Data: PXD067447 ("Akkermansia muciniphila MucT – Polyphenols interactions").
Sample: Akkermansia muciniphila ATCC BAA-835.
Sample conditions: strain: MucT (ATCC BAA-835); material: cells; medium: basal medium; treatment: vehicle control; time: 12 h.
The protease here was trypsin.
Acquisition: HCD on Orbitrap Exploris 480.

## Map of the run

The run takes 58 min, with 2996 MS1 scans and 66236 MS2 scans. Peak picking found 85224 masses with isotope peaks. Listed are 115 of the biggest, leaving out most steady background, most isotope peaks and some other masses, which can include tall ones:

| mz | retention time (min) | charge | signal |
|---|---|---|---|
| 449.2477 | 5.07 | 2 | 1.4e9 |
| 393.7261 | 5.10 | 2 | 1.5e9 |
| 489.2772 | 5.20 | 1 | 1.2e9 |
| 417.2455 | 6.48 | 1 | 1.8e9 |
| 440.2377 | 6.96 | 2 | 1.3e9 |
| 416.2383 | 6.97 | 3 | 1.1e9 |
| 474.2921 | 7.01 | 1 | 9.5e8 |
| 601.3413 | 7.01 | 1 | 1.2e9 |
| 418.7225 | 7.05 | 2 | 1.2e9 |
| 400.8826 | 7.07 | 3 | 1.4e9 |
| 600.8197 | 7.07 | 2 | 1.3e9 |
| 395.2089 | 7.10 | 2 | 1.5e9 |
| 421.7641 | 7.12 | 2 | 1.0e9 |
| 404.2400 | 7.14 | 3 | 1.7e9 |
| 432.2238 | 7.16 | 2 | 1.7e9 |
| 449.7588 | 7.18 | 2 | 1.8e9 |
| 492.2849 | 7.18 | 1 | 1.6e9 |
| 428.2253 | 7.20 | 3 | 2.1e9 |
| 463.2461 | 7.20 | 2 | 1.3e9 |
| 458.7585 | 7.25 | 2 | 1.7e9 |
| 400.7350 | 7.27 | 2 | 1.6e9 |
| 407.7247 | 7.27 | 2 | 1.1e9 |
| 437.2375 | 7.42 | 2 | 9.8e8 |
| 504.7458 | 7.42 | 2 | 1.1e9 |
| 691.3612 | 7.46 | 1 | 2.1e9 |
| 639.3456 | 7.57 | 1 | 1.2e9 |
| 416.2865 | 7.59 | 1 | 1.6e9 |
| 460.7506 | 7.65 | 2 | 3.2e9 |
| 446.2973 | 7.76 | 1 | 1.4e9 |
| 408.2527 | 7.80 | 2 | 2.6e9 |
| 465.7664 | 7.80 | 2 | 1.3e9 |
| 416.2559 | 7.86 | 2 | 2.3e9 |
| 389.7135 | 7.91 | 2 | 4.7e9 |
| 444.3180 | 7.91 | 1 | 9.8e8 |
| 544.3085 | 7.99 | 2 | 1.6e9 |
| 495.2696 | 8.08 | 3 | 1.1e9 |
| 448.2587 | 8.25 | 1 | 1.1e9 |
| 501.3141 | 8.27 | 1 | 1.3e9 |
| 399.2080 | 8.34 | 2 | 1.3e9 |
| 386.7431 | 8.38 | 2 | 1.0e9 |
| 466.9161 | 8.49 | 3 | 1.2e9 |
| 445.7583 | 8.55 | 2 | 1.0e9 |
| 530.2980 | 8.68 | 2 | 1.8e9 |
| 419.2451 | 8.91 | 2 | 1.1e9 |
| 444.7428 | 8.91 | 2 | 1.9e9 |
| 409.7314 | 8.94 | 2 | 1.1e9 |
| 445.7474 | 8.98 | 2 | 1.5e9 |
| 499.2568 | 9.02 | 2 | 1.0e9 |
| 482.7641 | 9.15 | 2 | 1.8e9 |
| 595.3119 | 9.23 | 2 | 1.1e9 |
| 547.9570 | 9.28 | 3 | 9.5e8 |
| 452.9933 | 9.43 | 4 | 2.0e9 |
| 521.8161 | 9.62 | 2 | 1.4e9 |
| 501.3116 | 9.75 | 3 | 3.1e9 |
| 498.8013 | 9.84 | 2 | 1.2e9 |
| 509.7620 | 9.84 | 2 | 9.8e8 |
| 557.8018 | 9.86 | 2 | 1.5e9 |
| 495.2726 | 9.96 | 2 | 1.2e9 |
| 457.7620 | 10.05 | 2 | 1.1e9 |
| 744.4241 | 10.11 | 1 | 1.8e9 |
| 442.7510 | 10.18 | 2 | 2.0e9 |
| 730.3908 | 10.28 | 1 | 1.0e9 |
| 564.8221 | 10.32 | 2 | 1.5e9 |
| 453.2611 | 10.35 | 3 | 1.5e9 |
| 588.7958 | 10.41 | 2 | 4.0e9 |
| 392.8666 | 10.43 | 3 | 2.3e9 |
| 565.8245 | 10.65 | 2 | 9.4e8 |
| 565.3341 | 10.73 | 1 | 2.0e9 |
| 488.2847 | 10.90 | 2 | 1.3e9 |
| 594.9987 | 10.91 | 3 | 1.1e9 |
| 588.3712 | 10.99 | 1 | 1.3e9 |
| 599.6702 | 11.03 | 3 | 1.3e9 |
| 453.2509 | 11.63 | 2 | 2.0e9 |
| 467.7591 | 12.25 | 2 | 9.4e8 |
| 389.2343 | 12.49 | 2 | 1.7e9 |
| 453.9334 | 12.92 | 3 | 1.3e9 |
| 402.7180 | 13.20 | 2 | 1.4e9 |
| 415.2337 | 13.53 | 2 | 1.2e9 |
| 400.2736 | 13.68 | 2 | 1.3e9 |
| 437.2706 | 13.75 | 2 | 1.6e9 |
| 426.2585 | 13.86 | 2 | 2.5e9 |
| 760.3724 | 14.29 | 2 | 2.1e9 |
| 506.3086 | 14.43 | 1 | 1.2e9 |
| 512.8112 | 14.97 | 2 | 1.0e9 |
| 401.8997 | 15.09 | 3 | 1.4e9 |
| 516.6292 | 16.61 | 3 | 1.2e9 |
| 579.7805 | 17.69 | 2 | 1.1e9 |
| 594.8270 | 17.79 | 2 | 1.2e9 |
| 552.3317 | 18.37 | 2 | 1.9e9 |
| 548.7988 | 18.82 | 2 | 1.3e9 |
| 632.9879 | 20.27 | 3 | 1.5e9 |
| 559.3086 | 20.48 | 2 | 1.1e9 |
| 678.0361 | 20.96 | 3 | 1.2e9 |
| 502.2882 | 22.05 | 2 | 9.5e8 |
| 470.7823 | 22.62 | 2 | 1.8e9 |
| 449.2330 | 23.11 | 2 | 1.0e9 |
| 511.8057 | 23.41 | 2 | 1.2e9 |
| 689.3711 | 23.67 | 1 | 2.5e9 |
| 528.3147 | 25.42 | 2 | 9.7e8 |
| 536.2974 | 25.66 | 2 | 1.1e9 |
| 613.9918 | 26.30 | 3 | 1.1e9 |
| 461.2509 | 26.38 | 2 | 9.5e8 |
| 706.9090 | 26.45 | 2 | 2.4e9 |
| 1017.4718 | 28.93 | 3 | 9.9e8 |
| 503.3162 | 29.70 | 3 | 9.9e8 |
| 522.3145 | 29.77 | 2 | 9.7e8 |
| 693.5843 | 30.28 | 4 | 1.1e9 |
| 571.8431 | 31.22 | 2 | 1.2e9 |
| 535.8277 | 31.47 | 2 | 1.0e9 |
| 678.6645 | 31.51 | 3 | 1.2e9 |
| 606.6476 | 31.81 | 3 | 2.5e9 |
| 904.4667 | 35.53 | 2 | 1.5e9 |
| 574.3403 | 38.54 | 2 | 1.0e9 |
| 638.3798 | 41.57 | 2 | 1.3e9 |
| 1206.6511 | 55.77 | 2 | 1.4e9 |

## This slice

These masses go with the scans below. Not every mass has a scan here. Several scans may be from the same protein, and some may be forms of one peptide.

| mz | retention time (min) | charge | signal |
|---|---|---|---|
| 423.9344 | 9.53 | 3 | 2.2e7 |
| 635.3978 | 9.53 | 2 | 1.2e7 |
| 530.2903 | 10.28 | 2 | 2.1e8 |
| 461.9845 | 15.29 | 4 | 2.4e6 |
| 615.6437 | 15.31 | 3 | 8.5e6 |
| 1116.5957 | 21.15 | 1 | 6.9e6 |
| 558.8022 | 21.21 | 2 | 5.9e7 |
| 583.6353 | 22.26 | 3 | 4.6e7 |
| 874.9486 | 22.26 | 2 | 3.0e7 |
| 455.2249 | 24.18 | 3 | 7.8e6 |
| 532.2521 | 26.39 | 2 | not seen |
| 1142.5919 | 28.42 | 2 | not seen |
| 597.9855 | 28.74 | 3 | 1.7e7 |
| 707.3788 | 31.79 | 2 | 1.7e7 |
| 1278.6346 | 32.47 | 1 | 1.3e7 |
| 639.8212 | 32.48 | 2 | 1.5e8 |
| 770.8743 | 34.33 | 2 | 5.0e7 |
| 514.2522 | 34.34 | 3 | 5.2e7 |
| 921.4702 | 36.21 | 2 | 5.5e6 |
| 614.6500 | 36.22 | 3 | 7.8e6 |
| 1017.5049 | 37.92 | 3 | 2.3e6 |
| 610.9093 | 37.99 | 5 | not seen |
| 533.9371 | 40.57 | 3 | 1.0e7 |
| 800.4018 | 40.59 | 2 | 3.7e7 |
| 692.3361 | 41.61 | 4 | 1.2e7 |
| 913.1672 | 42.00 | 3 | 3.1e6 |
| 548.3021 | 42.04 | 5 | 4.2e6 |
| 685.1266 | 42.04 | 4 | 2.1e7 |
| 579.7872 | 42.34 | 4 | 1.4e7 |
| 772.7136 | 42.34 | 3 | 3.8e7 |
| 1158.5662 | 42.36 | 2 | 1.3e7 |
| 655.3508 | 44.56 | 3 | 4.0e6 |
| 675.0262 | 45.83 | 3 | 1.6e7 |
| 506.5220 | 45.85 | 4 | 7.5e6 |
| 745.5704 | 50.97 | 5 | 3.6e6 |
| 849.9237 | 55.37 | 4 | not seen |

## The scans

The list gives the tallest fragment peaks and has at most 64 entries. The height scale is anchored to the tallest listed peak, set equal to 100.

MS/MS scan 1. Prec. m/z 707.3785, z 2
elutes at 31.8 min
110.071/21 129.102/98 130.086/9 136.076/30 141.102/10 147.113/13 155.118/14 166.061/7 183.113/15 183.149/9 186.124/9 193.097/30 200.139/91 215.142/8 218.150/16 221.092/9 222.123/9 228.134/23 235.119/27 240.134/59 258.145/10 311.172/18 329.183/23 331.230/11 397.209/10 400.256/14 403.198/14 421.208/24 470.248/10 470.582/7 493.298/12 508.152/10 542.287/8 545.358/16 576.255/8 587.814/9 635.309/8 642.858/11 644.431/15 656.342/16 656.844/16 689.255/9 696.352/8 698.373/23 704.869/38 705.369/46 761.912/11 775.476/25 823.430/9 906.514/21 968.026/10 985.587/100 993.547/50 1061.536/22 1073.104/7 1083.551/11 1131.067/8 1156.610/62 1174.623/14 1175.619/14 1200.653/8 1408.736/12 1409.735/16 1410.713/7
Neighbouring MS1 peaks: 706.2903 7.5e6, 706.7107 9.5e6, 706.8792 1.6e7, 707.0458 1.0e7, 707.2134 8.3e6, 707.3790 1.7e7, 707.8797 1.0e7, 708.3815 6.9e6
Interpretation: EKYSMMVTLLAK
ID confidence: 0.99
Other candidates: nothing close
From: Uncharacterized protein (Amuc_0126, B2ULS6)
Fragment matches: [(147.113, "y1"), (218.150, "y2"), (331.230, "y3"), (545.358, "y5"), (644.431, "y6"), (775.476, "y7"), (906.514, "y8"), (993.547, "y9"), (1156.610, "y10"), (642.858, "y11++"), (258.145, "b2"), (421.208, "b3"), (129.102, "y1-H2O"), (130.086, "y1-NH3"), (200.139, "y2-H2O"), (240.134, "b2-H2O"), (403.198, "b3-H2O"), (698.373, "precursor-H2O++"), (136.076, "imm(Y)")]

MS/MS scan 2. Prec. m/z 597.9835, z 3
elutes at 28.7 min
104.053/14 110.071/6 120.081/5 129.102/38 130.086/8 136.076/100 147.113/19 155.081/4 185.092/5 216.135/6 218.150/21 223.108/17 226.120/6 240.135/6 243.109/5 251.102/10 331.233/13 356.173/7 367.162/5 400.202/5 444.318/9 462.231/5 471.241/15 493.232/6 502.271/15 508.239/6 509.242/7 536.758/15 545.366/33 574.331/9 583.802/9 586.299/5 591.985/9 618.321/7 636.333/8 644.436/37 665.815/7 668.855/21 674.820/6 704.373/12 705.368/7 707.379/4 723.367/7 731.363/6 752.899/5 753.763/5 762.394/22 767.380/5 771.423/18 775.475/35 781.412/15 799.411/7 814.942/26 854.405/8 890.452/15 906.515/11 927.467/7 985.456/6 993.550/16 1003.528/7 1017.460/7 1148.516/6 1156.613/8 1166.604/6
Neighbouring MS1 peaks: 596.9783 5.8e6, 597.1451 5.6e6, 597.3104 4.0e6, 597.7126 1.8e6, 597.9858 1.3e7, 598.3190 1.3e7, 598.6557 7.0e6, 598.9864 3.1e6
Against scan 1, this peptide measures about 378.19 Da heavier. Recurring here: that scan's y2, y3, y5, y6, y7, y8, y9 and y10. Shifted by that mass: scan 1's b2 to 636.333 (b5 here), b3 to 799.411 (b6 here).
Interpretation: YSKEKYSMMVTLLAK
ID confidence: 0.99
Other candidates: nothing close
From: Uncharacterized protein (Amuc_0126, B2ULS6)
Fragment matches: [(147.113, "y1"), (218.150, "y2"), (331.233, "y3"), (444.318, "y4"), (545.366, "y5"), (644.436, "y6"), (775.475, "y7"), (906.515, "y8"), (993.550, "y9"), (1156.613, "y10"), (707.379, "y12++"), (771.423, "y13++"), (814.942, "y14++"), (251.102, "b2"), (508.239, "b4"), (636.333, "b5"), (799.411, "b6"), (400.202, "b6++"), (1017.460, "b8"), (509.242, "b8++"), (1148.516, "b9"), (674.820, "b11++"), (731.363, "b12++"), (129.102, "y1-H2O"), (130.086, "y1-NH3"), (618.321, "b5-H2O"), (665.815, "b11-H2O++"), (223.108, "a2"), (591.985, "precursor-H2O+++"), (216.135, "int SK"), (104.053, "imm(M)"), (136.076, "imm(Y)")]
Likely interfering peptide: ETGPAGLYLQGMGVDRK, 3+, precursor 597.97. Ions: y5 574.331, y6 705.368, y7 762.394, y8 890.452, y10 1166.604

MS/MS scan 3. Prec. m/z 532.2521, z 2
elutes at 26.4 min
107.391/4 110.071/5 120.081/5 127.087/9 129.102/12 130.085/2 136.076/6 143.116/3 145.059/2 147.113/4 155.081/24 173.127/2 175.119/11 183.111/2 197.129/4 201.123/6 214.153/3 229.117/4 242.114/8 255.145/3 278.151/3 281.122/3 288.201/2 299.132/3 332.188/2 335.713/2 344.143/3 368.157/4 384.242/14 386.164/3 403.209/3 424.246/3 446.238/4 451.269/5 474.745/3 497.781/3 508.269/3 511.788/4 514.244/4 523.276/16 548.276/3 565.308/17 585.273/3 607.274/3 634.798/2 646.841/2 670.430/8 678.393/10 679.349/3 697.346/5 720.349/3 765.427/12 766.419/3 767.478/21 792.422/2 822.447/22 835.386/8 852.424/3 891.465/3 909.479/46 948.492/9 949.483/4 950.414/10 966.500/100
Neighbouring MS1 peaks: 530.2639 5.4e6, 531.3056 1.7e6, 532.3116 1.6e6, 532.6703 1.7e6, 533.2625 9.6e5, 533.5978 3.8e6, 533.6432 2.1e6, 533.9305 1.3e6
Interpretation: LDDLDDVMK
ID confidence: 0.90
Other candidates: nothing close
From: Uncharacterized protein (Amuc_0126, B2ULS6)
Fragment matches: [(147.113, "y1"), (278.151, "y2"), (607.274, "y5"), (720.349, "y6"), (835.386, "y7"), (950.414, "y8"), (229.117, "b2"), (344.143, "b3"), (129.102, "y1-H2O"), (130.085, "y1-NH3"), (201.123, "a2")]

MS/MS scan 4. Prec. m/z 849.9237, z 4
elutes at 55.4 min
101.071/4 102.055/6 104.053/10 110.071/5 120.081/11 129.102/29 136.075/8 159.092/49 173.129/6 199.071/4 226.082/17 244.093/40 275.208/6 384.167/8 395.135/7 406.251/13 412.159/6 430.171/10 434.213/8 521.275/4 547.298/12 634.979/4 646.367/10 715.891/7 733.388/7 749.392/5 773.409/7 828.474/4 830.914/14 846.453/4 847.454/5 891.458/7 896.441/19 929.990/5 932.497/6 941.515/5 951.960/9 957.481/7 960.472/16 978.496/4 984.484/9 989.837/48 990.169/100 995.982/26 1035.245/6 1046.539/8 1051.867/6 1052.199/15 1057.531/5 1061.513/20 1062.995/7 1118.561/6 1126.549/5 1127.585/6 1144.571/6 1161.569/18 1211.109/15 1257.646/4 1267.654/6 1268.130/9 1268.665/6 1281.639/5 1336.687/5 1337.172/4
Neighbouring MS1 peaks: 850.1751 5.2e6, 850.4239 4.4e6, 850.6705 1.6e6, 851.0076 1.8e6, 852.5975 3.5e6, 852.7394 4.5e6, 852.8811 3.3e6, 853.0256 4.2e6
Interpretation: ENWPGAAHLVSIMAQMDDNIARQVVEDMKK
ID confidence: 0.90
Other candidates: nothing close
From: Uncharacterized protein (Amuc_0126, B2ULS6)
Fragment matches: [(275.208, "y2"), (406.251, "y3"), (521.275, "y4"), (749.392, "y6"), (715.891, "y12++"), (773.409, "y13++"), (830.914, "y14++"), (896.441, "y15++"), (960.472, "y16++"), (995.982, "y17++"), (1061.513, "y18++"), (1161.569, "y20++"), (1211.109, "y21++"), (1267.654, "y22++"), (957.481, "y26+++"), (989.837, "y27+++"), (1051.867, "y28+++"), (244.093, "b2"), (430.171, "b3"), (129.102, "y1-H2O"), (951.960, "y16-NH3++"), (226.082, "b2-H2O"), (412.159, "b3-H2O"), (1057.531, "b10-H2O"), (1144.571, "b11-H2O"), (1257.646, "b12-H2O"), (102.055, "a1"), (434.213, "int PGAAH"), (547.298, "int PGAAHL"), (101.071, "imm(Q)"), (104.053, "imm(M)"), (110.071, "imm(H)"), (159.092, "imm(W)"), (990.169, "y27+++ isotope"), (1052.199, "y28+++ isotope")]

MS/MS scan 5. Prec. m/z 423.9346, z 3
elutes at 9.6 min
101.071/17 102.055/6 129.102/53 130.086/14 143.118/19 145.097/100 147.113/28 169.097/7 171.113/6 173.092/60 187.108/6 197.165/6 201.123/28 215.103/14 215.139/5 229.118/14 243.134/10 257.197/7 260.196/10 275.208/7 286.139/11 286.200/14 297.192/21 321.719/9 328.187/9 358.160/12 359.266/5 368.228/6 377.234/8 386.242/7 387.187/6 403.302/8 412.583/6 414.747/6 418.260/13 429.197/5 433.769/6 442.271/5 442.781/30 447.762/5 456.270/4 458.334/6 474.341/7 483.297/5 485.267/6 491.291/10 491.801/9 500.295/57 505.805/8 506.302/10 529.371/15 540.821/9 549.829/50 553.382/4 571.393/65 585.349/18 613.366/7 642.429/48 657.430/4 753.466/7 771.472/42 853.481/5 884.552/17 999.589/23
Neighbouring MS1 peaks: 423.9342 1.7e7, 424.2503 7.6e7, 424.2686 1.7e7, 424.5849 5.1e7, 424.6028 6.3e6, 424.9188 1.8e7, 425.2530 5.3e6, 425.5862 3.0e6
Interpretation: KIQDKQAVVLK
ID confidence: 0.90
Other candidates: nothing close
From: Uncharacterized protein (Amuc_0126, B2ULS6)
Fragment matches: [(147.113, "y1"), (260.196, "y2"), (359.266, "y3"), (458.334, "y4"), (529.371, "y5"), (657.430, "y6"), (485.267, "b4"), (613.366, "b5"), (456.270, "b8++"), (505.805, "b9++"), (129.102, "y1-H2O"), (130.086, "y1-NH3"), (442.271, "y8-NH3++"), (506.302, "y9-NH3++"), (447.762, "b8-NH3++"), (418.260, "precursor-NH3+++"), (101.071, "imm(Q)")]
Likely interfering peptide: TAVDLEAPAKKK, 3+, precursor 424.25. Ions: b2 173.092, y2 275.208, b4 387.187, y3 403.302, y4 474.341, y5 571.393, y6 642.429, y7 771.472, y8 884.552, y9 999.589

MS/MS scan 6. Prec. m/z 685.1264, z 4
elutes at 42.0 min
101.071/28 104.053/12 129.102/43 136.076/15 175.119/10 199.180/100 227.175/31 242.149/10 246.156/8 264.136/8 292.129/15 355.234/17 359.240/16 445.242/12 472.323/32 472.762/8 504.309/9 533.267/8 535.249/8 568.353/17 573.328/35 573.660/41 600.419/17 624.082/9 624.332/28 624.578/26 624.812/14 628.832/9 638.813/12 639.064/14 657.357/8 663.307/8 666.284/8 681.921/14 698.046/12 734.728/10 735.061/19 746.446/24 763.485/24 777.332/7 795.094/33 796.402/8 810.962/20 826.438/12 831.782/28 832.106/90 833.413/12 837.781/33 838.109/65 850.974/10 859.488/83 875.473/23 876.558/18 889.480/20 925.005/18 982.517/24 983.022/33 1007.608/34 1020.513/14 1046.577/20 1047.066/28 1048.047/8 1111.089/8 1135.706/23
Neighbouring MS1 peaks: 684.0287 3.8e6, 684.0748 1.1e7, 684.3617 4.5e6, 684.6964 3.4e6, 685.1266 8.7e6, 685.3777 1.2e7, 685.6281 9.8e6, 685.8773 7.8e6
Interpretation: LLQYQKDMPEENIKMLYKLLAR
ID confidence: 0.99
Other candidates: nothing close
From: Uncharacterized protein (Amuc_0126, B2ULS6)
Fragment matches: [(175.119, "y1"), (246.156, "y2"), (359.240, "y3"), (472.323, "y4"), (600.419, "y5"), (763.485, "y6"), (876.558, "y7"), (1007.608, "y8"), (504.309, "y8++"), (1135.706, "y9"), (568.353, "y9++"), (681.921, "y11++"), (746.446, "y12++"), (810.962, "y13++"), (859.488, "y14++"), (573.328, "y14+++"), (925.005, "y15++"), (982.517, "y16++"), (1046.577, "y17++"), (698.046, "y17+++"), (795.094, "y19+++"), (837.781, "y20+++"), (875.473, "y21+++"), (227.175, "b2"), (355.234, "b3"), (889.480, "b7"), (445.242, "b7++"), (1020.513, "b8"), (850.974, "y14-NH3++"), (199.180, "a2"), (242.149, "int LQ"), (264.136, "int QY-CO"), (292.129, "int QY"), (535.249, "int YQKD"), (101.071, "imm(Q)"), (104.053, "imm(M)"), (136.076, "imm(Y)"), (573.660, "y14+++ isotope"), (838.109, "y20+++ isotope"), (983.022, "y16++ isotope")]

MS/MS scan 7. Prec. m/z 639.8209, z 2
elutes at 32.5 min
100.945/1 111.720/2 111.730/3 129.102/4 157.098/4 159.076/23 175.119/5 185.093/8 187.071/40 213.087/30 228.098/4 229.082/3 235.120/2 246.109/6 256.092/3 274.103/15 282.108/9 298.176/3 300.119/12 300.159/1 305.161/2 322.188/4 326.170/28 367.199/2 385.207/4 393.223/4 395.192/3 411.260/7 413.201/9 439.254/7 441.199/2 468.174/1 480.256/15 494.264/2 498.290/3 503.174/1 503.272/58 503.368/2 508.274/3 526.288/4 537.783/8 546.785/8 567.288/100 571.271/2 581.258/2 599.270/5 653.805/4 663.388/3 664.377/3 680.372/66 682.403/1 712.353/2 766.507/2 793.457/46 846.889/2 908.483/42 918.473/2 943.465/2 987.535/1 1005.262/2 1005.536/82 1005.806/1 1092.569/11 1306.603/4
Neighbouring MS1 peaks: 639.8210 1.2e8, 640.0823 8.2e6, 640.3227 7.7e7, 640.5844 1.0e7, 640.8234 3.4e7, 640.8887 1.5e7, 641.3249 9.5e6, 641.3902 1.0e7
Interpretation: DASPDLISSAFR
ID confidence: 0.99
Other candidates: nothing close
From: Uncharacterized protein (Amuc_0126, B2ULS6)
Fragment matches: [(175.119, "y1"), (322.188, "y2"), (393.223, "y3"), (480.256, "y4"), (567.288, "y5"), (680.372, "y6"), (793.457, "y7"), (908.483, "y8"), (1005.536, "y9"), (503.272, "y9++"), (1092.569, "y10"), (546.785, "y10++"), (187.071, "b2"), (274.103, "b3"), (599.270, "b6"), (712.353, "b7"), (305.161, "y2-NH3"), (494.264, "y9-H2O++"), (537.783, "y10-H2O++"), (256.092, "b3-H2O"), (468.174, "b5-H2O"), (581.258, "b6-H2O"), (159.076, "a2"), (246.109, "a3"), (571.271, "a6"), (157.098, "int SP-CO"), (185.093, "int SP"), (213.087, "int PD"), (282.108, "int SPD-H2O"), (300.119, "int SPD"), (326.170, "int PDL"), (413.201, "int SPDL"), (439.254, "int PDLI"), (526.288, "int PDLIS")]

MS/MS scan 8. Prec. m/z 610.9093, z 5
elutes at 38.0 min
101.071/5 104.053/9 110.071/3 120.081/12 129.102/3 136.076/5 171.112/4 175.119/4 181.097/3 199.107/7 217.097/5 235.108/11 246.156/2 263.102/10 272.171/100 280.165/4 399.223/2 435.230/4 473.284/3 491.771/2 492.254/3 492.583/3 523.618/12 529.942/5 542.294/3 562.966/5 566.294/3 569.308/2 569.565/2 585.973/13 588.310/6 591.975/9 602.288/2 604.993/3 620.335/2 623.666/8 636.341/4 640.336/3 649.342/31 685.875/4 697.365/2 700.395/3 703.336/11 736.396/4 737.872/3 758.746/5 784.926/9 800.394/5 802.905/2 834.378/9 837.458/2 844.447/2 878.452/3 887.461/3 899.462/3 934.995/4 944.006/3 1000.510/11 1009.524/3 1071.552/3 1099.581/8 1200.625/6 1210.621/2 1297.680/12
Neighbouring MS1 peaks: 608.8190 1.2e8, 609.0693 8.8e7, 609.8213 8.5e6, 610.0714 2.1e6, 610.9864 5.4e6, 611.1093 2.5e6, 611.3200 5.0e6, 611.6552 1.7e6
Interpretation: GVKGNRENWPGAAHLVSIMAQMDDNIAR
ID confidence: 0.90
Other candidates: nothing close
From: Uncharacterized protein (Amuc_0126, B2ULS6)
Fragment matches: [(175.119, "y1"), (246.156, "y2"), (473.284, "y4"), (588.310, "y5"), (703.336, "y6"), (834.378, "y7"), (737.872, "b14++"), (529.942, "b15+++"), (562.966, "b16+++"), (887.461, "b17++"), (591.975, "b17+++"), (944.006, "b18++"), (1009.524, "b19++"), (878.452, "b17-H2O++"), (934.995, "b18-H2O++"), (1000.510, "b19-H2O++"), (129.102, "a2"), (101.071, "imm(Q)"), (104.053, "imm(M)"), (110.071, "imm(H)")]

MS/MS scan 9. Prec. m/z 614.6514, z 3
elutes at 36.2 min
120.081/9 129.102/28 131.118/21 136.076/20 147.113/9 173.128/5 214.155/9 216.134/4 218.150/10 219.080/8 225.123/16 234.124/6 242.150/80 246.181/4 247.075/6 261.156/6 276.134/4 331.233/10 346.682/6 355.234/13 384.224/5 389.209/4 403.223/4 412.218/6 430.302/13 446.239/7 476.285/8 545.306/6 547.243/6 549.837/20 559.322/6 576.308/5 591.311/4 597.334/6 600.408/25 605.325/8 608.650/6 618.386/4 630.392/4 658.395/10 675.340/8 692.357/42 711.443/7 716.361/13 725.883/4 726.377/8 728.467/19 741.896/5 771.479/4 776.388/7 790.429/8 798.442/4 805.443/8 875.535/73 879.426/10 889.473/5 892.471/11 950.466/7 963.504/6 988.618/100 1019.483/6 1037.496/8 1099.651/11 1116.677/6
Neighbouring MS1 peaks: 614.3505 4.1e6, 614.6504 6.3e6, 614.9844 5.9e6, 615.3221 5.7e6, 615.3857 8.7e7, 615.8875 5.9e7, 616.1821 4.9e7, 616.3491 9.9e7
Interpretation: DMLKDLYASISESKNK
ID confidence: 0.99
Other candidates: nothing close
From: Uncharacterized protein (Amuc_0126, B2ULS6)
Fragment matches: [(147.113, "y1"), (261.156, "y2"), (476.285, "y4"), (605.325, "y5"), (692.357, "y6"), (346.682, "y6++"), (805.443, "y7"), (403.223, "y7++"), (892.471, "y8"), (963.504, "y9"), (741.896, "y13++"), (798.442, "y14++"), (576.308, "y15+++"), (247.075, "b2"), (716.361, "b6"), (879.426, "b7"), (950.466, "b8"), (1037.496, "b9"), (129.102, "y1-H2O"), (1019.483, "b9-H2O"), (219.080, "a2"), (608.650, "precursor-H2O+++"), (136.076, "imm(Y)")]
Likely interfering peptide: IQIFQGIVIAK, 2+, precursor 615.39. Ions: y2 218.150, b2 242.150, y3 331.233, b3 355.234, y4 430.302, y6 600.408, y7 728.467, y8 875.535, y9 988.618, y10 1116.677

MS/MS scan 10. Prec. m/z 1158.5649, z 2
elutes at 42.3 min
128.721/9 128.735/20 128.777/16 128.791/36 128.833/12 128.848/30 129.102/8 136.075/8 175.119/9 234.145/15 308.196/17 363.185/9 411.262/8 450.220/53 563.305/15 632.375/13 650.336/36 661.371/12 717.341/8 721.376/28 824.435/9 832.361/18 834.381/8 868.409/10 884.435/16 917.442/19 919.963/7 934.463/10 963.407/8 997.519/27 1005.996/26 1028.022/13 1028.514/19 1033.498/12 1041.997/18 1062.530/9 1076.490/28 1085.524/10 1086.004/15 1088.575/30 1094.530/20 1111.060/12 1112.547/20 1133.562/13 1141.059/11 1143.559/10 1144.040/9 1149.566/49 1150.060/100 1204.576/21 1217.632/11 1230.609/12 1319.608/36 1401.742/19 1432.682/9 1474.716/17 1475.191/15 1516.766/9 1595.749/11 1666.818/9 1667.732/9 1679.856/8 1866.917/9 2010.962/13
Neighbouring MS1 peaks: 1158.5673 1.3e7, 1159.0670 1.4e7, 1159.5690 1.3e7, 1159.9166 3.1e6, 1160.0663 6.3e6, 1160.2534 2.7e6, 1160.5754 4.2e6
Interpretation: SSSPAMRDMLKDLYASISESK
ID confidence: 0.99
Other candidates: nothing close
From: Uncharacterized protein (Amuc_0126, B2ULS6)
Fragment matches: [(234.145, "y2"), (363.185, "y3"), (450.220, "y4"), (563.305, "y5"), (650.336, "y6"), (721.376, "y7"), (884.435, "y8"), (997.519, "y9"), (1112.547, "y10"), (1028.022, "y18++"), (717.341, "b7"), (832.361, "b8"), (963.407, "b9"), (1076.490, "b10"), (1204.576, "b11"), (1319.608, "b12"), (1432.682, "b13"), (1595.749, "b14"), (1666.818, "b15"), (1866.917, "b17"), (1041.997, "b19++"), (1085.524, "b20++"), (129.102, "y1-H2O"), (1094.530, "y10-H2O"), (1062.530, "y19-H2O++"), (868.409, "b16-H2O++"), (1033.498, "b19-NH3++"), (1149.566, "precursor-H2O++"), (1150.060, "precursor-NH3++"), (136.075, "imm(Y)")]

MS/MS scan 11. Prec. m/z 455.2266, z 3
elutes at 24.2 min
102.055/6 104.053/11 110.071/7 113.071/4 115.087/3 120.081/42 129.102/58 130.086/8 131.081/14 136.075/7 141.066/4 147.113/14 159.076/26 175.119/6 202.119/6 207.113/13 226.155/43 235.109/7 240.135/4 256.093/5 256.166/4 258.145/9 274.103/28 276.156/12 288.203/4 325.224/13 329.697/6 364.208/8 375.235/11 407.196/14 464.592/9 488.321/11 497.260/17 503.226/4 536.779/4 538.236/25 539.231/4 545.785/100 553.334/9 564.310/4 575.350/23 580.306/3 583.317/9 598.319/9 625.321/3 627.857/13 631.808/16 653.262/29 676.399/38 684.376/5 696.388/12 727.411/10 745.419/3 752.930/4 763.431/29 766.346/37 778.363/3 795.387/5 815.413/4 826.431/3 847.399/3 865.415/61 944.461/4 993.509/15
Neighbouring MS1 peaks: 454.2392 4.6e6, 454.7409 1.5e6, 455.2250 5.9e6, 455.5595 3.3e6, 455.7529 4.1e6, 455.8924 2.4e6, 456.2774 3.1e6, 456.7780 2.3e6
Interpretation: TGDPKVLDMMEK
ID confidence: 0.99
Other candidates: nothing close
From: Uncharacterized protein (Amuc_0126, B2ULS6)
Fragment matches: [(147.113, "y1"), (276.156, "y2"), (407.196, "y3"), (538.236, "y4"), (653.262, "y5"), (766.346, "y6"), (865.415, "y7"), (993.509, "y8"), (497.260, "y8++"), (545.785, "y9++"), (631.808, "y11++"), (159.076, "b2"), (274.103, "b3"), (598.319, "b6"), (826.431, "b8"), (129.102, "y1-H2O"), (130.086, "y1-NH3"), (258.145, "y2-H2O"), (847.399, "y7-H2O"), (536.779, "y9-H2O++"), (141.066, "b2-H2O"), (256.093, "b3-H2O"), (580.306, "b6-H2O"), (131.081, "a2"), (226.155, "int PK"), (325.224, "int PKV"), (553.334, "int PKVLD"), (684.376, "int PKVLDM"), (102.055, "imm(E)"), (104.053, "imm(M)")]

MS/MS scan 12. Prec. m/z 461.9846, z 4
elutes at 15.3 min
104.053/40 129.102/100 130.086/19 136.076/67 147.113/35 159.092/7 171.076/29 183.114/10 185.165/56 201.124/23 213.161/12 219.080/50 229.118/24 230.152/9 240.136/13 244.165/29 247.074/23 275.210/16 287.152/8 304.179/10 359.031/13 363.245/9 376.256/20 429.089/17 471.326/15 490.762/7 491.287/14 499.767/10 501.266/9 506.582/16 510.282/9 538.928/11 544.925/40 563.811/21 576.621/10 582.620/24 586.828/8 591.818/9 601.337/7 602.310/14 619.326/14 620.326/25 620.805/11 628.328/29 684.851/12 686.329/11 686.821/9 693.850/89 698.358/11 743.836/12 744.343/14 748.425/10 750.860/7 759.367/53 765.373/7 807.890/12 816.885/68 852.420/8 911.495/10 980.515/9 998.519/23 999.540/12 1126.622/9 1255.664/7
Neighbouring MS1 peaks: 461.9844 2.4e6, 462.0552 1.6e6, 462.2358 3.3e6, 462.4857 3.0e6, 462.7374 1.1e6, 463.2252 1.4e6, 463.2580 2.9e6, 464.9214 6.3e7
Interpretation: VLDMMEKSYKEDTKK
ID confidence: 0.99
Other candidates: nothing close
From: Uncharacterized protein (Amuc_0126, B2ULS6)
Fragment matches: [(147.113, "y1"), (275.210, "y2"), (376.256, "y3"), (491.287, "y4"), (620.326, "y5"), (748.425, "y6"), (911.495, "y7"), (998.519, "y8"), (499.767, "y8++"), (1126.622, "y9"), (563.811, "y9++"), (1255.664, "y10"), (628.328, "y10++"), (693.850, "y11++"), (759.367, "y12++"), (506.582, "y12+++"), (816.885, "y13++"), (544.925, "y13+++"), (582.620, "y14+++"), (213.161, "b2"), (129.102, "y1-H2O"), (130.086, "y1-NH3"), (602.310, "y5-H2O"), (980.515, "y8-H2O"), (490.762, "y8-H2O++"), (619.326, "y10-H2O++"), (684.851, "y11-H2O++"), (750.860, "y12-NH3++"), (807.890, "y13-H2O++"), (185.165, "a2"), (201.124, "int LD-CO"), (219.080, "int DM-CO"), (229.118, "int LD"), (230.152, "int TK"), (247.074, "int DM"), (104.053, "imm(M)"), (136.076, "imm(Y)")]

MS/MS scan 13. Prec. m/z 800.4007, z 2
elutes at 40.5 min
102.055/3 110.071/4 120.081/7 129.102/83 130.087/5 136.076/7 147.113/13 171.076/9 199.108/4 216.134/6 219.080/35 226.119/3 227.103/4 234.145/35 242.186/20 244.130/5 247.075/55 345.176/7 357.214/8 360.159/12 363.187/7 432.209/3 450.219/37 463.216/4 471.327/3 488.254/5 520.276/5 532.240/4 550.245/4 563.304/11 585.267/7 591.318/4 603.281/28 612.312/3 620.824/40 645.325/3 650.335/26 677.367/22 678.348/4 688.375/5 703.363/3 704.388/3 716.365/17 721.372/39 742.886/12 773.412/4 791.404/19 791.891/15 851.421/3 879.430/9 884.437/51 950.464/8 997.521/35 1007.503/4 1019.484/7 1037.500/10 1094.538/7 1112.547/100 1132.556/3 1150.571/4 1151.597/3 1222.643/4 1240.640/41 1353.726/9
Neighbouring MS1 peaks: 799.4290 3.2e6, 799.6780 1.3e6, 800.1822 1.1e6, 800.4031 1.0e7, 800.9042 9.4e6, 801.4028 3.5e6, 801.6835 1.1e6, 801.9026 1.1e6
Compared with scan 9, this peptide measures about 242.15 Da lighter. Shared peaks include that scan's b2, b6, b7, b8, b9 and y1. Moved by the same mass: scan 9's y4 to 234.145 (y2 here), y5 to 363.187 (y3 here), y6 to 450.219 (y4 here), y7 to 563.304 (y5 here), y8 to 650.335 (y6 here).
Interpretation: DMLKDLYASISESK
ID confidence: 0.99
Other candidates: nothing close
From: Uncharacterized protein (Amuc_0126, B2ULS6)
Fragment matches: [(147.113, "y1"), (234.145, "y2"), (363.187, "y3"), (450.219, "y4"), (563.304, "y5"), (650.335, "y6"), (721.372, "y7"), (884.437, "y8"), (997.521, "y9"), (1112.547, "y10"), (1240.640, "y11"), (620.824, "y11++"), (1353.726, "y12"), (677.367, "y12++"), (742.886, "y13++"), (247.075, "b2"), (360.159, "b3"), (488.254, "b4"), (603.281, "b5"), (716.365, "b6"), (879.430, "b7"), (950.464, "b8"), (1037.500, "b9"), (1150.571, "b10"), (129.102, "y1-H2O"), (130.087, "y1-NH3"), (216.134, "y2-H2O"), (345.176, "y3-H2O"), (432.209, "y4-H2O"), (703.363, "y7-H2O"), (1094.538, "y10-H2O"), (612.312, "y11-NH3++"), (585.267, "b5-H2O"), (1019.484, "b9-H2O"), (219.080, "a2"), (791.891, "precursor-NH3++"), (242.186, "int LK"), (244.130, "int KD"), (357.214, "int LKD"), (463.216, "int DLYA"), (520.276, "int KDLY"), (102.055, "imm(E)"), (136.076, "imm(Y)")]

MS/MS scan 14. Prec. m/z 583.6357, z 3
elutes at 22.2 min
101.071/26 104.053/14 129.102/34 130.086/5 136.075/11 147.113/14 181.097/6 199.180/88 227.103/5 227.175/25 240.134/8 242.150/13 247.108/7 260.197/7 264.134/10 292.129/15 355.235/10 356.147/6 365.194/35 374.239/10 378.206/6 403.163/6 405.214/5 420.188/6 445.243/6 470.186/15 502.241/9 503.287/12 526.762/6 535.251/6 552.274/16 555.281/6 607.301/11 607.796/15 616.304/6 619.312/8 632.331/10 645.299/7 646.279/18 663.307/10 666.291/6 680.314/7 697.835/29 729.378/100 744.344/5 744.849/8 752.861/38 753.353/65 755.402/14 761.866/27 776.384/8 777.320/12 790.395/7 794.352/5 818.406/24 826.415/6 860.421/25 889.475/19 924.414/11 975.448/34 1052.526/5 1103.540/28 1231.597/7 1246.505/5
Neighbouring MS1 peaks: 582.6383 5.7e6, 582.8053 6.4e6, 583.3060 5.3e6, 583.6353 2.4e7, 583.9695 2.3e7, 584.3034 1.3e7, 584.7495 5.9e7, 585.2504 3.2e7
Relative to scan 6, the neutral mass is about 988.59 Da lighter. Recurring here: that scan's b2, b3, b7 and b7++. Shifted by that mass, divided by the ion's charge: that scan's y9 to 147.113 (y1 here), y14++ to 365.194 (y6++ here), y17++ to 552.274 (y9++ here).
Interpretation: LLQYQKDMPEENIK
ID confidence: 0.99
Other candidates: nothing close
From: Uncharacterized protein (Amuc_0126, B2ULS6)
Fragment matches: [(147.113, "y1"), (260.197, "y2"), (374.239, "y3"), (503.287, "y4"), (632.331, "y5"), (729.378, "y6"), (365.194, "y6++"), (860.421, "y7"), (975.448, "y8"), (1103.540, "y9"), (552.274, "y9++"), (1231.597, "y10"), (616.304, "y10++"), (697.835, "y11++"), (761.866, "y12++"), (818.406, "y13++"), (227.175, "b2"), (355.235, "b3"), (889.475, "b7"), (445.243, "b7++"), (129.102, "y1-H2O"), (130.086, "y1-NH3"), (607.301, "y10-H2O++"), (607.796, "y10-NH3++"), (752.861, "y12-H2O++"), (753.353, "y12-NH3++"), (199.180, "a2"), (227.103, "int PE"), (242.150, "int LQ"), (264.134, "int QY-CO"), (292.129, "int QY"), (356.147, "int PEE"), (405.214, "int LQY"), (420.188, "int QYQ"), (470.186, "int PEEN"), (535.251, "int YQKD"), (101.071, "imm(Q)"), (104.053, "imm(M)"), (136.075, "imm(Y)")]

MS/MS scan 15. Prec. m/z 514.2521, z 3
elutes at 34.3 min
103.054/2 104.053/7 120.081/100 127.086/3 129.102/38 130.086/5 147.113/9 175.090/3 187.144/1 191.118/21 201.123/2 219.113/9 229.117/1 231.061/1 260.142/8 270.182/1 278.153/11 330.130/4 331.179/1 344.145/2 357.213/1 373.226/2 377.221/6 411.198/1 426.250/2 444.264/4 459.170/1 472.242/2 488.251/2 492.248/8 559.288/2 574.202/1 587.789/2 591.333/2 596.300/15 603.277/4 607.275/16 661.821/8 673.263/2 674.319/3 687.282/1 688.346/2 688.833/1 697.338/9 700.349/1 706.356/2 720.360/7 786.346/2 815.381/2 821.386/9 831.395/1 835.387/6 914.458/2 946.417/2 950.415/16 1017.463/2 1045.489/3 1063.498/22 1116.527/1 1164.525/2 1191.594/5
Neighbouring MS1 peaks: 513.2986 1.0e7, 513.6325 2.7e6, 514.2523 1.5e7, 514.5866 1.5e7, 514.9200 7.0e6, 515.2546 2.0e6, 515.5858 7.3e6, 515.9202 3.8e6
Against scan 3, this peptide measures about 477.24 Da heavier. Shared peaks include that scan's y1, y2, y5, y6, y7 and y8. Moved by the same mass: that scan's b2 to 706.356 (b6 here), b3 to 821.386 (b7 here).
Interpretation: FAMKLDDLDDVMK
ID confidence: 0.99
Other candidates: nothing close
From: Uncharacterized protein (Amuc_0126, B2ULS6)
Fragment matches: [(147.113, "y1"), (278.153, "y2"), (377.221, "y3"), (492.248, "y4"), (607.275, "y5"), (720.360, "y6"), (835.387, "y7"), (950.415, "y8"), (1063.498, "y9"), (1191.594, "y10"), (596.300, "y10++"), (661.821, "y11++"), (697.338, "y12++"), (219.113, "b2"), (591.333, "b5"), (706.356, "b6"), (821.386, "b7"), (411.198, "b7++"), (1164.525, "b10"), (129.102, "y1-H2O"), (130.086, "y1-NH3"), (260.142, "y2-H2O"), (1045.489, "y9-H2O"), (587.789, "y10-NH3++"), (688.346, "b6-H2O"), (191.118, "a2"), (201.123, "int LD-CO"), (229.117, "int LD"), (231.061, "int DD"), (330.130, "int DDV"), (331.179, "int AMK"), (344.145, "int LDD"), (357.213, "int KLD"), (373.226, "int MKL"), (444.264, "int AMKL"), (459.170, "int DDLD"), (472.242, "int KLDD"), (488.251, "int MKLD"), (104.053, "imm(M)"), (120.081, "imm(F)")]

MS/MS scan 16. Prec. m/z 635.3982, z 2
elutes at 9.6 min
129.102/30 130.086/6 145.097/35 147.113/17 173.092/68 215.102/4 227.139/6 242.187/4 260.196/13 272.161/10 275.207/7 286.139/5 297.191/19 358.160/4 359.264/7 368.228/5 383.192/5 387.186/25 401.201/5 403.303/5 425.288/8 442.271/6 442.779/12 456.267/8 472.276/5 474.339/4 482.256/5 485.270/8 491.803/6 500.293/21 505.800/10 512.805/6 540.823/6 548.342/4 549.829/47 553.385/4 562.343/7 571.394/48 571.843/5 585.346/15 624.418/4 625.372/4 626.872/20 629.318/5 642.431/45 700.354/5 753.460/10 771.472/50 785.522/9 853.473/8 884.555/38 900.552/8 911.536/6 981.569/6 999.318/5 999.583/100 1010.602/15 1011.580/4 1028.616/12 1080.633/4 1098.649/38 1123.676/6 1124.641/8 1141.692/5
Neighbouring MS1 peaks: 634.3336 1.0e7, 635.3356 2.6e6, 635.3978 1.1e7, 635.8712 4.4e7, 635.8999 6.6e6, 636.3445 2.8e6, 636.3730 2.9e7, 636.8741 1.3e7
Same neutral mass as scan 5, in a different charge state and at about the same time. Shared peaks include that scan's b4, b8++, b9++, y1, y2 and y3.
Interpretation: KIQDKQAVVLK
ID confidence: 0.99
Other candidates: nothing close
From: Uncharacterized protein (Amuc_0126, B2ULS6)
Fragment matches: [(147.113, "y1"), (260.196, "y2"), (359.264, "y3"), (785.522, "y7"), (900.552, "y8"), (1028.616, "y9"), (1141.692, "y10"), (242.187, "b2"), (485.270, "b4"), (911.536, "b8"), (456.267, "b8++"), (1010.602, "b9"), (505.800, "b9++"), (1123.676, "b10"), (562.343, "b10++"), (129.102, "y1-H2O"), (130.086, "y1-NH3"), (442.271, "y8-NH3++"), (1011.580, "y9-NH3")]
Likely interfering peptide: TAVDLEAPAKKK, 2+, precursor 635.87. Ions: b2 173.092, b3 272.161, y2 275.207, b4 387.186, y3 403.303, y4 474.339, y5 571.394, y6 642.431, b7 700.354, y7 771.472, y8 884.555, y9 999.583, y10 1098.649

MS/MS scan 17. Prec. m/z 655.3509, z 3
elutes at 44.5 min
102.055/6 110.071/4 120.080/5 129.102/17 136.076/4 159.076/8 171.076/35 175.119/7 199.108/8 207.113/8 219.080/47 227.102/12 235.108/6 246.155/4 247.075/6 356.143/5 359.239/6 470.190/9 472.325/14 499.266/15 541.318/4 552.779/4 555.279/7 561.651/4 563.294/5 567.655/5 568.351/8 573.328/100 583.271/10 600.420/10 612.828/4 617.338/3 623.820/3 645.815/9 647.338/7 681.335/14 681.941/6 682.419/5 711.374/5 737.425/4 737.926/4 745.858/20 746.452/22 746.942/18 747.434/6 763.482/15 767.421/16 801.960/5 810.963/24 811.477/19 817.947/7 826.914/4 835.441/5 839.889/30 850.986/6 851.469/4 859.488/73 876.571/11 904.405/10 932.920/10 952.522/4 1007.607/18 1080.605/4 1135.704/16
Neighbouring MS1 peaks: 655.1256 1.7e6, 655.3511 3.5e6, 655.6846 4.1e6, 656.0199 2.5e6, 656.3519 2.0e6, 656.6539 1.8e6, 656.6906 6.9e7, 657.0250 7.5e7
Against scan 6, the neutral mass is about 773.45 Da lighter. The peaks in common include that scan's y6, y7, y8, y9, y9++, y13++, y14++ and y14+++. Moved by the same mass: that scan's b8 to 247.075 (b2 here).
Interpretation: DMPEENIKMLYKLLAR
ID confidence: 0.99
Other candidates: nothing close
From: Uncharacterized protein (Amuc_0126, B2ULS6)
Fragment matches: [(175.119, "y1"), (246.155, "y2"), (359.239, "y3"), (472.325, "y4"), (600.420, "y5"), (763.482, "y6"), (876.571, "y7"), (1007.607, "y8"), (1135.704, "y9"), (568.351, "y9++"), (810.963, "y13++"), (859.488, "y14++"), (573.328, "y14+++"), (247.075, "b2"), (737.926, "y12-NH3++"), (801.960, "y13-H2O++"), (219.080, "a2"), (356.143, "int PEE"), (470.190, "int PEEN"), (583.271, "int PEENI"), (102.055, "imm(E)"), (136.076, "imm(Y)")]

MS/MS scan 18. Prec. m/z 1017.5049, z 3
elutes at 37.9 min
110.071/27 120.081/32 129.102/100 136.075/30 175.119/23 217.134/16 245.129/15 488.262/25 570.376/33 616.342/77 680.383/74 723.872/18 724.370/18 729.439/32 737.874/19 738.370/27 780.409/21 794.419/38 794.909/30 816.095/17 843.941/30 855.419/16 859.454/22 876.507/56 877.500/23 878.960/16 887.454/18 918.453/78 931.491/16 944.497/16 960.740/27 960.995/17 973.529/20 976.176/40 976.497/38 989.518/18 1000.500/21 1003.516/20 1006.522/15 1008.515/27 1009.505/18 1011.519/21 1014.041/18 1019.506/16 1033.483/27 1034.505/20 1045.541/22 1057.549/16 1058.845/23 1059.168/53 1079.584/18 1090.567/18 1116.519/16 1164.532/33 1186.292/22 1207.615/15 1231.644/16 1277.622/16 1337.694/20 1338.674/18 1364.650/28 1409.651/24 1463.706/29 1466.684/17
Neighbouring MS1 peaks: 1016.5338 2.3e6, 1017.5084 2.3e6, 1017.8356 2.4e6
Same neutral mass as scan 8, in a different charge state and at about the same time. Shared peaks include that scan's b14++, b17++, b19++ and y1.
Interpretation: GVKGNRENWPGAAHLVSIMAQMDDNIAR
ID confidence: 0.90
Other candidates: nothing close
From: Uncharacterized protein (Amuc_0126, B2ULS6)
Fragment matches: [(175.119, "y1"), (1033.483, "y9"), (1164.532, "y10"), (1277.622, "y11"), (1364.650, "y12"), (1463.706, "y13"), (1337.694, "b13"), (737.874, "b14++"), (794.419, "b15++"), (843.941, "b16++"), (887.454, "b17++"), (1009.505, "b19++"), (724.370, "b7-NH3"), (878.960, "b17-NH3++"), (1000.500, "b19-H2O++"), (129.102, "a2"), (1011.519, "precursor-H2O+++"), (110.071, "imm(H)"), (738.370, "b14++ isotope")]

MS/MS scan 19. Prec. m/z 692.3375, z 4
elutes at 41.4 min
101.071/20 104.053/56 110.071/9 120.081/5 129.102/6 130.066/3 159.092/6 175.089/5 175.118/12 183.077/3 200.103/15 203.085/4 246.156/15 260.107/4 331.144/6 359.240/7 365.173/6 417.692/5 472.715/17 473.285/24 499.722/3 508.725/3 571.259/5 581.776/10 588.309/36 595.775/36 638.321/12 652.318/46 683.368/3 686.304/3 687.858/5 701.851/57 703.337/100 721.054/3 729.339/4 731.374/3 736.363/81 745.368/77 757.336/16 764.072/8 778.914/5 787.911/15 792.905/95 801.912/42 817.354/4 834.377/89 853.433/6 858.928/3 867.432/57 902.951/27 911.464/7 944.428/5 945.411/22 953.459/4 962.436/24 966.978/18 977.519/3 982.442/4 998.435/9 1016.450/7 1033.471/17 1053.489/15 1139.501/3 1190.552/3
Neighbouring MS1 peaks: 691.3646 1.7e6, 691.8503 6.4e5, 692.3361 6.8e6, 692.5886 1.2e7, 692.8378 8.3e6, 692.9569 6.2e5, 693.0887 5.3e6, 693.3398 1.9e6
Against scan 18, the neutral mass is about 284.17 Da lighter. Recurring here: that scan's y1 and y9. Moved by the same mass, divided by the ion's charge: scan 18's b14++ to 595.775 (b11++ here), b15++ to 652.318 (b12++ here), b16++ to 701.851 (b13++ here), b17++ to 745.368 (b14++ here), b19++ to 867.432 (b16++ here).
Interpretation: GNRENWPGAAHLVSIMAQMDDNIAR
ID confidence: 0.99
Other candidates: nothing close
From: Uncharacterized protein (Amuc_0126, B2ULS6)
Fragment matches: [(175.118, "y1"), (246.156, "y2"), (359.240, "y3"), (473.285, "y4"), (588.309, "y5"), (703.337, "y6"), (834.377, "y7"), (417.692, "y7++"), (962.436, "y8"), (1033.471, "y9"), (638.321, "y18+++"), (571.259, "b5"), (757.336, "b6"), (982.442, "b9"), (1053.489, "b10"), (1190.552, "b11"), (595.775, "b11++"), (652.318, "b12++"), (701.851, "b13++"), (745.368, "b14++"), (801.912, "b15++"), (867.432, "b16++"), (902.951, "b17++"), (966.978, "b18++"), (686.304, "y6-NH3"), (817.354, "y7-NH3"), (944.428, "y8-H2O"), (945.411, "y8-NH3"), (472.715, "y8-H2O++"), (1016.450, "y9-NH3"), (508.725, "y9-NH3++"), (736.363, "b14-H2O++"), (792.905, "b15-H2O++"), (729.339, "a6"), (175.089, "int MA-CO"), (200.103, "int AQ"), (203.085, "int MA"), (260.107, "int QM"), (331.144, "int MAQ"), (101.071, "imm(Q)"), (104.053, "imm(M)"), (110.071, "imm(H)"), (159.092, "imm(W)")]

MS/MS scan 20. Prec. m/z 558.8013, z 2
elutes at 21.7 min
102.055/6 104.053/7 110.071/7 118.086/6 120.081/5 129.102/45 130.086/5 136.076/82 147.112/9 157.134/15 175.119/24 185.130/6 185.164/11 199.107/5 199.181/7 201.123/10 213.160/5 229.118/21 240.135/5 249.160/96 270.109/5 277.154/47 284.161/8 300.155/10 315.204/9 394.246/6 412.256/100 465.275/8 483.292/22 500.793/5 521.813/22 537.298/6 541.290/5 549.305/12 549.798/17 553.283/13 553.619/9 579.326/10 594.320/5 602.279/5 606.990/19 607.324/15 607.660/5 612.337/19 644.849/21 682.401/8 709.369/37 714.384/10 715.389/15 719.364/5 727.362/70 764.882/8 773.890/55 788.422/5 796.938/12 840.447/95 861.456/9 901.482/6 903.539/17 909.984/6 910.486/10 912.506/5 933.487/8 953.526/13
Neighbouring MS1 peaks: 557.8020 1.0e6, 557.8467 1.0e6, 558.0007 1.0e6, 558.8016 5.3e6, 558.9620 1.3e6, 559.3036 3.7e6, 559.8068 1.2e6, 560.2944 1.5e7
Interpretation: YLIDEAPPAK
ID confidence: 0.99
Other candidates: nothing close
From: Uncharacterized protein (Amuc_0126, B2ULS6)
Fragment matches: [(147.112, "y1"), (315.204, "y3"), (412.256, "y4"), (483.292, "y5"), (612.337, "y6"), (727.362, "y7"), (840.447, "y8"), (953.526, "y9"), (277.154, "b2"), (129.102, "y1-H2O"), (130.086, "y1-NH3"), (201.123, "y2-NH3"), (394.246, "y4-H2O"), (594.320, "y6-H2O"), (249.160, "a2"), (549.798, "precursor-H2O++"), (229.118, "int ID"), (102.055, "imm(E)"), (136.076, "imm(Y)")]

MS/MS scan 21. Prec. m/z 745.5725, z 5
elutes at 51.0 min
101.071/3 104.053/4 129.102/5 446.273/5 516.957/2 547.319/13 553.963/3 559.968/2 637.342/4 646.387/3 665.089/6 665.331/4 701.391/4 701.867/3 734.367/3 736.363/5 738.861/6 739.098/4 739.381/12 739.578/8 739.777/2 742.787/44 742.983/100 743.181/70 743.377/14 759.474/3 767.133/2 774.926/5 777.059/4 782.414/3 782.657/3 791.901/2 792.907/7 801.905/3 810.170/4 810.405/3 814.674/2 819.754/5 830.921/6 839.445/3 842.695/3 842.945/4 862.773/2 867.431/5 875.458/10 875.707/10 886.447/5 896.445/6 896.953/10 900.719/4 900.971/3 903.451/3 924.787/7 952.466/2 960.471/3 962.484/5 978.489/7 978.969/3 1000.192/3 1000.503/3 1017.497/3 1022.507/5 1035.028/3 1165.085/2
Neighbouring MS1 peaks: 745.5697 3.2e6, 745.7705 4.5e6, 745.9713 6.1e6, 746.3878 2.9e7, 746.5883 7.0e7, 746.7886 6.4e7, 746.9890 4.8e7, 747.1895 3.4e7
Against scan 4, this peptide measures about 327.16 Da heavier. Recurring here: scan 4's y14++, y15++ and y16++.
Interpretation: GNRENWPGAAHLVSIMAQMDDNIARQVVEDMKK
ID confidence: 0.60
Other candidates: nothing close
From: Uncharacterized protein (Amuc_0126, B2ULS6), if the peptide is right
Fragment matches: [(830.921, "y14++"), (896.445, "y15++"), (960.471, "y16++"), (801.905, "b15++"), (867.431, "b16++"), (129.102, "y1-H2O"), (736.363, "b14-H2O++"), (792.907, "b15-H2O++"), (101.071, "imm(Q)"), (104.053, "imm(M)"), (896.953, "y15++ isotope")]

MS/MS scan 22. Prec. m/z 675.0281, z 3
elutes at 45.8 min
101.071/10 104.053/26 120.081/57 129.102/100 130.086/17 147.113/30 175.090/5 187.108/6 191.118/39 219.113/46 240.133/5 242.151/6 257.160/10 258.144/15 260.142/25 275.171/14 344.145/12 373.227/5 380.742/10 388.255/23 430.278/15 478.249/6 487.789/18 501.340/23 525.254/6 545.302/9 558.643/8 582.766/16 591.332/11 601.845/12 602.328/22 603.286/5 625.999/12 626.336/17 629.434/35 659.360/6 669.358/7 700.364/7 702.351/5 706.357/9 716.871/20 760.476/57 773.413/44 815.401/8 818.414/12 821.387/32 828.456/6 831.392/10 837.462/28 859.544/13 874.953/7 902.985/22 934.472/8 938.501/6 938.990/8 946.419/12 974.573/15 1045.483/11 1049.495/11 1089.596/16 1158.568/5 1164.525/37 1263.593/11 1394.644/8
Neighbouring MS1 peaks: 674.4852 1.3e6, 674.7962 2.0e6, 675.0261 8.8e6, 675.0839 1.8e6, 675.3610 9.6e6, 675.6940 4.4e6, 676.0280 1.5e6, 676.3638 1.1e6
Relative to scan 15, this peptide measures about 482.33 Da heavier. Shared peaks include scan 15's b2, b5, b6, b7, b10 and y1. Moved by the same mass, divided by the ion's charge: that scan's y2 to 760.476 (y6 here), y3 to 859.544 (y7 here), y4 to 974.573 (y8 here), y5 to 1089.596 (y9 here), y10++ to 837.462 (y14++ here).
Interpretation: FAMKLDDLDDVMKILQK
ID confidence: 0.99
Other candidates: nothing close
From: Uncharacterized protein (Amuc_0126, B2ULS6)
Fragment matches: [(147.113, "y1"), (275.171, "y2"), (388.255, "y3"), (501.340, "y4"), (629.434, "y5"), (760.476, "y6"), (380.742, "y6++"), (859.544, "y7"), (430.278, "y7++"), (974.573, "y8"), (487.789, "y8++"), (1089.596, "y9"), (545.302, "y9++"), (601.845, "y10++"), (659.360, "y11++"), (716.871, "y12++"), (773.413, "y13++"), (837.462, "y14++"), (558.643, "y14+++"), (902.985, "y15++"), (602.328, "y15+++"), (938.501, "y16++"), (625.999, "y16+++"), (219.113, "b2"), (478.249, "b4"), (591.332, "b5"), (706.357, "b6"), (821.387, "b7"), (934.472, "b8"), (1049.495, "b9"), (525.254, "b9++"), (1164.525, "b10"), (582.766, "b10++"), (1263.593, "b11"), (1394.644, "b12"), (818.414, "b14++"), (874.953, "b15++"), (938.990, "b16++"), (129.102, "y1-H2O"), (130.086, "y1-NH3"), (257.160, "y2-H2O"), (258.144, "y2-NH3"), (828.456, "y14-H2O++"), (191.118, "a2"), (242.151, "int LQ"), (260.142, "int MK"), (344.145, "int LDD"), (373.227, "int MKL"), (101.071, "imm(Q)"), (104.053, "imm(M)"), (120.081, "imm(F)"), (626.336, "y16+++ isotope")]

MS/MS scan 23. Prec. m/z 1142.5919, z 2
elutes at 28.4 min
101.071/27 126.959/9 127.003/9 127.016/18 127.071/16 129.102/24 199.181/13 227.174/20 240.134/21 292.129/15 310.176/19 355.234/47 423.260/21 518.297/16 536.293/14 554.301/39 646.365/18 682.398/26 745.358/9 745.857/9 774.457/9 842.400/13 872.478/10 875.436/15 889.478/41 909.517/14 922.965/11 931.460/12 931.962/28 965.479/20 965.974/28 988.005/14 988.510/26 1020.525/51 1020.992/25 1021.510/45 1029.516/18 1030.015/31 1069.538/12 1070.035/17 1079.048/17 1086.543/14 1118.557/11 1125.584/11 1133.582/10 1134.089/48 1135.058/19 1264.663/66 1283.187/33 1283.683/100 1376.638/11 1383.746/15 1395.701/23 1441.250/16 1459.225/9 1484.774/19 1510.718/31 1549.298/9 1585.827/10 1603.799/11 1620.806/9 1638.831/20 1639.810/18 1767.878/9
Against scan 6, the neutral mass is about 453.31 Da lighter. Recurring here: that scan's b2, b3, b7 and b8. Shifted by that mass: scan 6's y6 to 310.176 (y2 here), y7 to 423.260 (y3 here), y8 to 554.301 (y4 here), y9 to 682.398 (y5 here).
Interpretation: LLQYQKDMPEENIKMLYK
ID confidence: 0.99
Other candidates: nothing close
From: Uncharacterized protein (Amuc_0126, B2ULS6)
Fragment matches: [(310.176, "y2"), (423.260, "y3"), (554.301, "y4"), (682.398, "y5"), (909.517, "y7"), (1264.663, "y10"), (1395.701, "y11"), (1510.718, "y12"), (1638.831, "y13"), (965.479, "y15++"), (1029.516, "y16++"), (227.174, "b2"), (355.234, "b3"), (518.297, "b4"), (646.365, "b5"), (774.457, "b6"), (889.478, "b7"), (1020.525, "b8"), (745.358, "b12++"), (931.460, "b15++"), (988.005, "b16++"), (1069.538, "b17++"), (129.102, "y1-H2O"), (536.293, "y4-H2O"), (1620.806, "y13-H2O"), (875.436, "y14-NH3++"), (1020.992, "y16-NH3++"), (922.965, "b15-NH3++"), (199.181, "a2"), (1133.582, "precursor-H2O++"), (1134.089, "precursor-NH3++"), (292.129, "int QY"), (101.071, "imm(Q)"), (745.857, "b12++ isotope"), (965.974, "y15++ isotope"), (988.510, "b16++ isotope"), (1030.015, "y16++ isotope"), (1070.035, "b17++ isotope")]

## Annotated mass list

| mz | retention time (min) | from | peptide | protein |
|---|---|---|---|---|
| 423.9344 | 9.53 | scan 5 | KIQDKQAVVLK | Uncharacterized protein (B2ULS6) |
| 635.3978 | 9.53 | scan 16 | KIQDKQAVVLK | Uncharacterized protein (B2ULS6) |
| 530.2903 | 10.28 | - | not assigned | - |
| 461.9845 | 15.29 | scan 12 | VLDMMEKSYKEDTKK | Uncharacterized protein (B2ULS6) |
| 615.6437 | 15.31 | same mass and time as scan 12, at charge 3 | VLDMMEKSYKEDTKK | Uncharacterized protein (B2ULS6) |
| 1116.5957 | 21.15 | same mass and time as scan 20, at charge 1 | YLIDEAPPAK | Uncharacterized protein (B2ULS6) |
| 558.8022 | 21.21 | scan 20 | YLIDEAPPAK | Uncharacterized protein (B2ULS6) |
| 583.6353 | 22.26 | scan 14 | LLQYQKDMPEENIK | Uncharacterized protein (B2ULS6) |
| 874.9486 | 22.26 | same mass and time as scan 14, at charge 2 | LLQYQKDMPEENIK | Uncharacterized protein (B2ULS6) |
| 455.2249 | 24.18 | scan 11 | TGDPKVLDMMEK | Uncharacterized protein (B2ULS6) |
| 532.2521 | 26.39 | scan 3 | LDDLDDVMK | Uncharacterized protein (B2ULS6) |
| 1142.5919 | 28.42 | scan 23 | LLQYQKDMPEENIKMLYK | Uncharacterized protein (B2ULS6) |
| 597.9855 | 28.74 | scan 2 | YSKEKYSMMVTLLAK | Uncharacterized protein (B2ULS6) |
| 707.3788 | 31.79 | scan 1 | EKYSMMVTLLAK | Uncharacterized protein (B2ULS6) |
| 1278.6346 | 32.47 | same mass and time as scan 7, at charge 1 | DASPDLISSAFR | Uncharacterized protein (B2ULS6) |
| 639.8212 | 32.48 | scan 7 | DASPDLISSAFR | Uncharacterized protein (B2ULS6) |
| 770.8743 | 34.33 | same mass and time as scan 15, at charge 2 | FAMKLDDLDDVMK | Uncharacterized protein (B2ULS6) |
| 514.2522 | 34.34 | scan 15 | FAMKLDDLDDVMK | Uncharacterized protein (B2ULS6) |
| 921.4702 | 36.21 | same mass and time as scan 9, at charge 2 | DMLKDLYASISESKNK | Uncharacterized protein (B2ULS6) |
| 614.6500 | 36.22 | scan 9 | DMLKDLYASISESKNK | Uncharacterized protein (B2ULS6) |
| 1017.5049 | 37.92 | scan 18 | GVKGNRENWPGAAHLVSIMAQMDDNIAR | Uncharacterized protein (B2ULS6) |
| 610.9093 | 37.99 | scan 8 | GVKGNRENWPGAAHLVSIMAQMDDNIAR | Uncharacterized protein (B2ULS6) |
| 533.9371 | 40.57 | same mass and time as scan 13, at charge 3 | DMLKDLYASISESK | Uncharacterized protein (B2ULS6) |
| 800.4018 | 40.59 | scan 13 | DMLKDLYASISESK | Uncharacterized protein (B2ULS6) |
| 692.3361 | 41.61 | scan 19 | GNRENWPGAAHLVSIMAQMDDNIAR | Uncharacterized protein (B2ULS6) |
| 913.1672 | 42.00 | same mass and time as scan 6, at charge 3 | LLQYQKDMPEENIKMLYKLLAR | Uncharacterized protein (B2ULS6) |
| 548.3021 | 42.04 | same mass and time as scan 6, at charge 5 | LLQYQKDMPEENIKMLYKLLAR | Uncharacterized protein (B2ULS6) |
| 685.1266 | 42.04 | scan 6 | LLQYQKDMPEENIKMLYKLLAR | Uncharacterized protein (B2ULS6) |
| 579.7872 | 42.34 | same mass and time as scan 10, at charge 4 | SSSPAMRDMLKDLYASISESK | Uncharacterized protein (B2ULS6) |
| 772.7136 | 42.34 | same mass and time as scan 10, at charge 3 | SSSPAMRDMLKDLYASISESK | Uncharacterized protein (B2ULS6) |
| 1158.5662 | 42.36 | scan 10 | SSSPAMRDMLKDLYASISESK | Uncharacterized protein (B2ULS6) |
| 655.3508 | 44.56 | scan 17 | DMPEENIKMLYKLLAR | Uncharacterized protein (B2ULS6) |
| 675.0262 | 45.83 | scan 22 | FAMKLDDLDDVMKILQK | Uncharacterized protein (B2ULS6) |
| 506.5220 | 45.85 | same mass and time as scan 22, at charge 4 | FAMKLDDLDDVMKILQK | Uncharacterized protein (B2ULS6) |
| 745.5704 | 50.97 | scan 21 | GNRENWPGAAHLVSIMAQMDDNIARQVVEDMKK (uncertain) | Uncharacterized protein (B2ULS6), if the peptide is right |
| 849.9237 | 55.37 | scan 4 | ENWPGAAHLVSIMAQMDDNIARQVVEDMKK | Uncharacterized protein (B2ULS6) |

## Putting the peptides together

- Scans 1, 2, 3, 4, 5, 6, 7, 8, 9, 10, 11, 12, 13, 14, 15, 16, 17, 18, 19, 20, 22 and 23: 20 peptides of Uncharacterized protein (Amuc_0126, B2ULS6). These scans cover residues 390-425, 430-478, 482-498, 500-511, 515-524 and 532-573 of its 769 residues. Scan 21 may belong here too.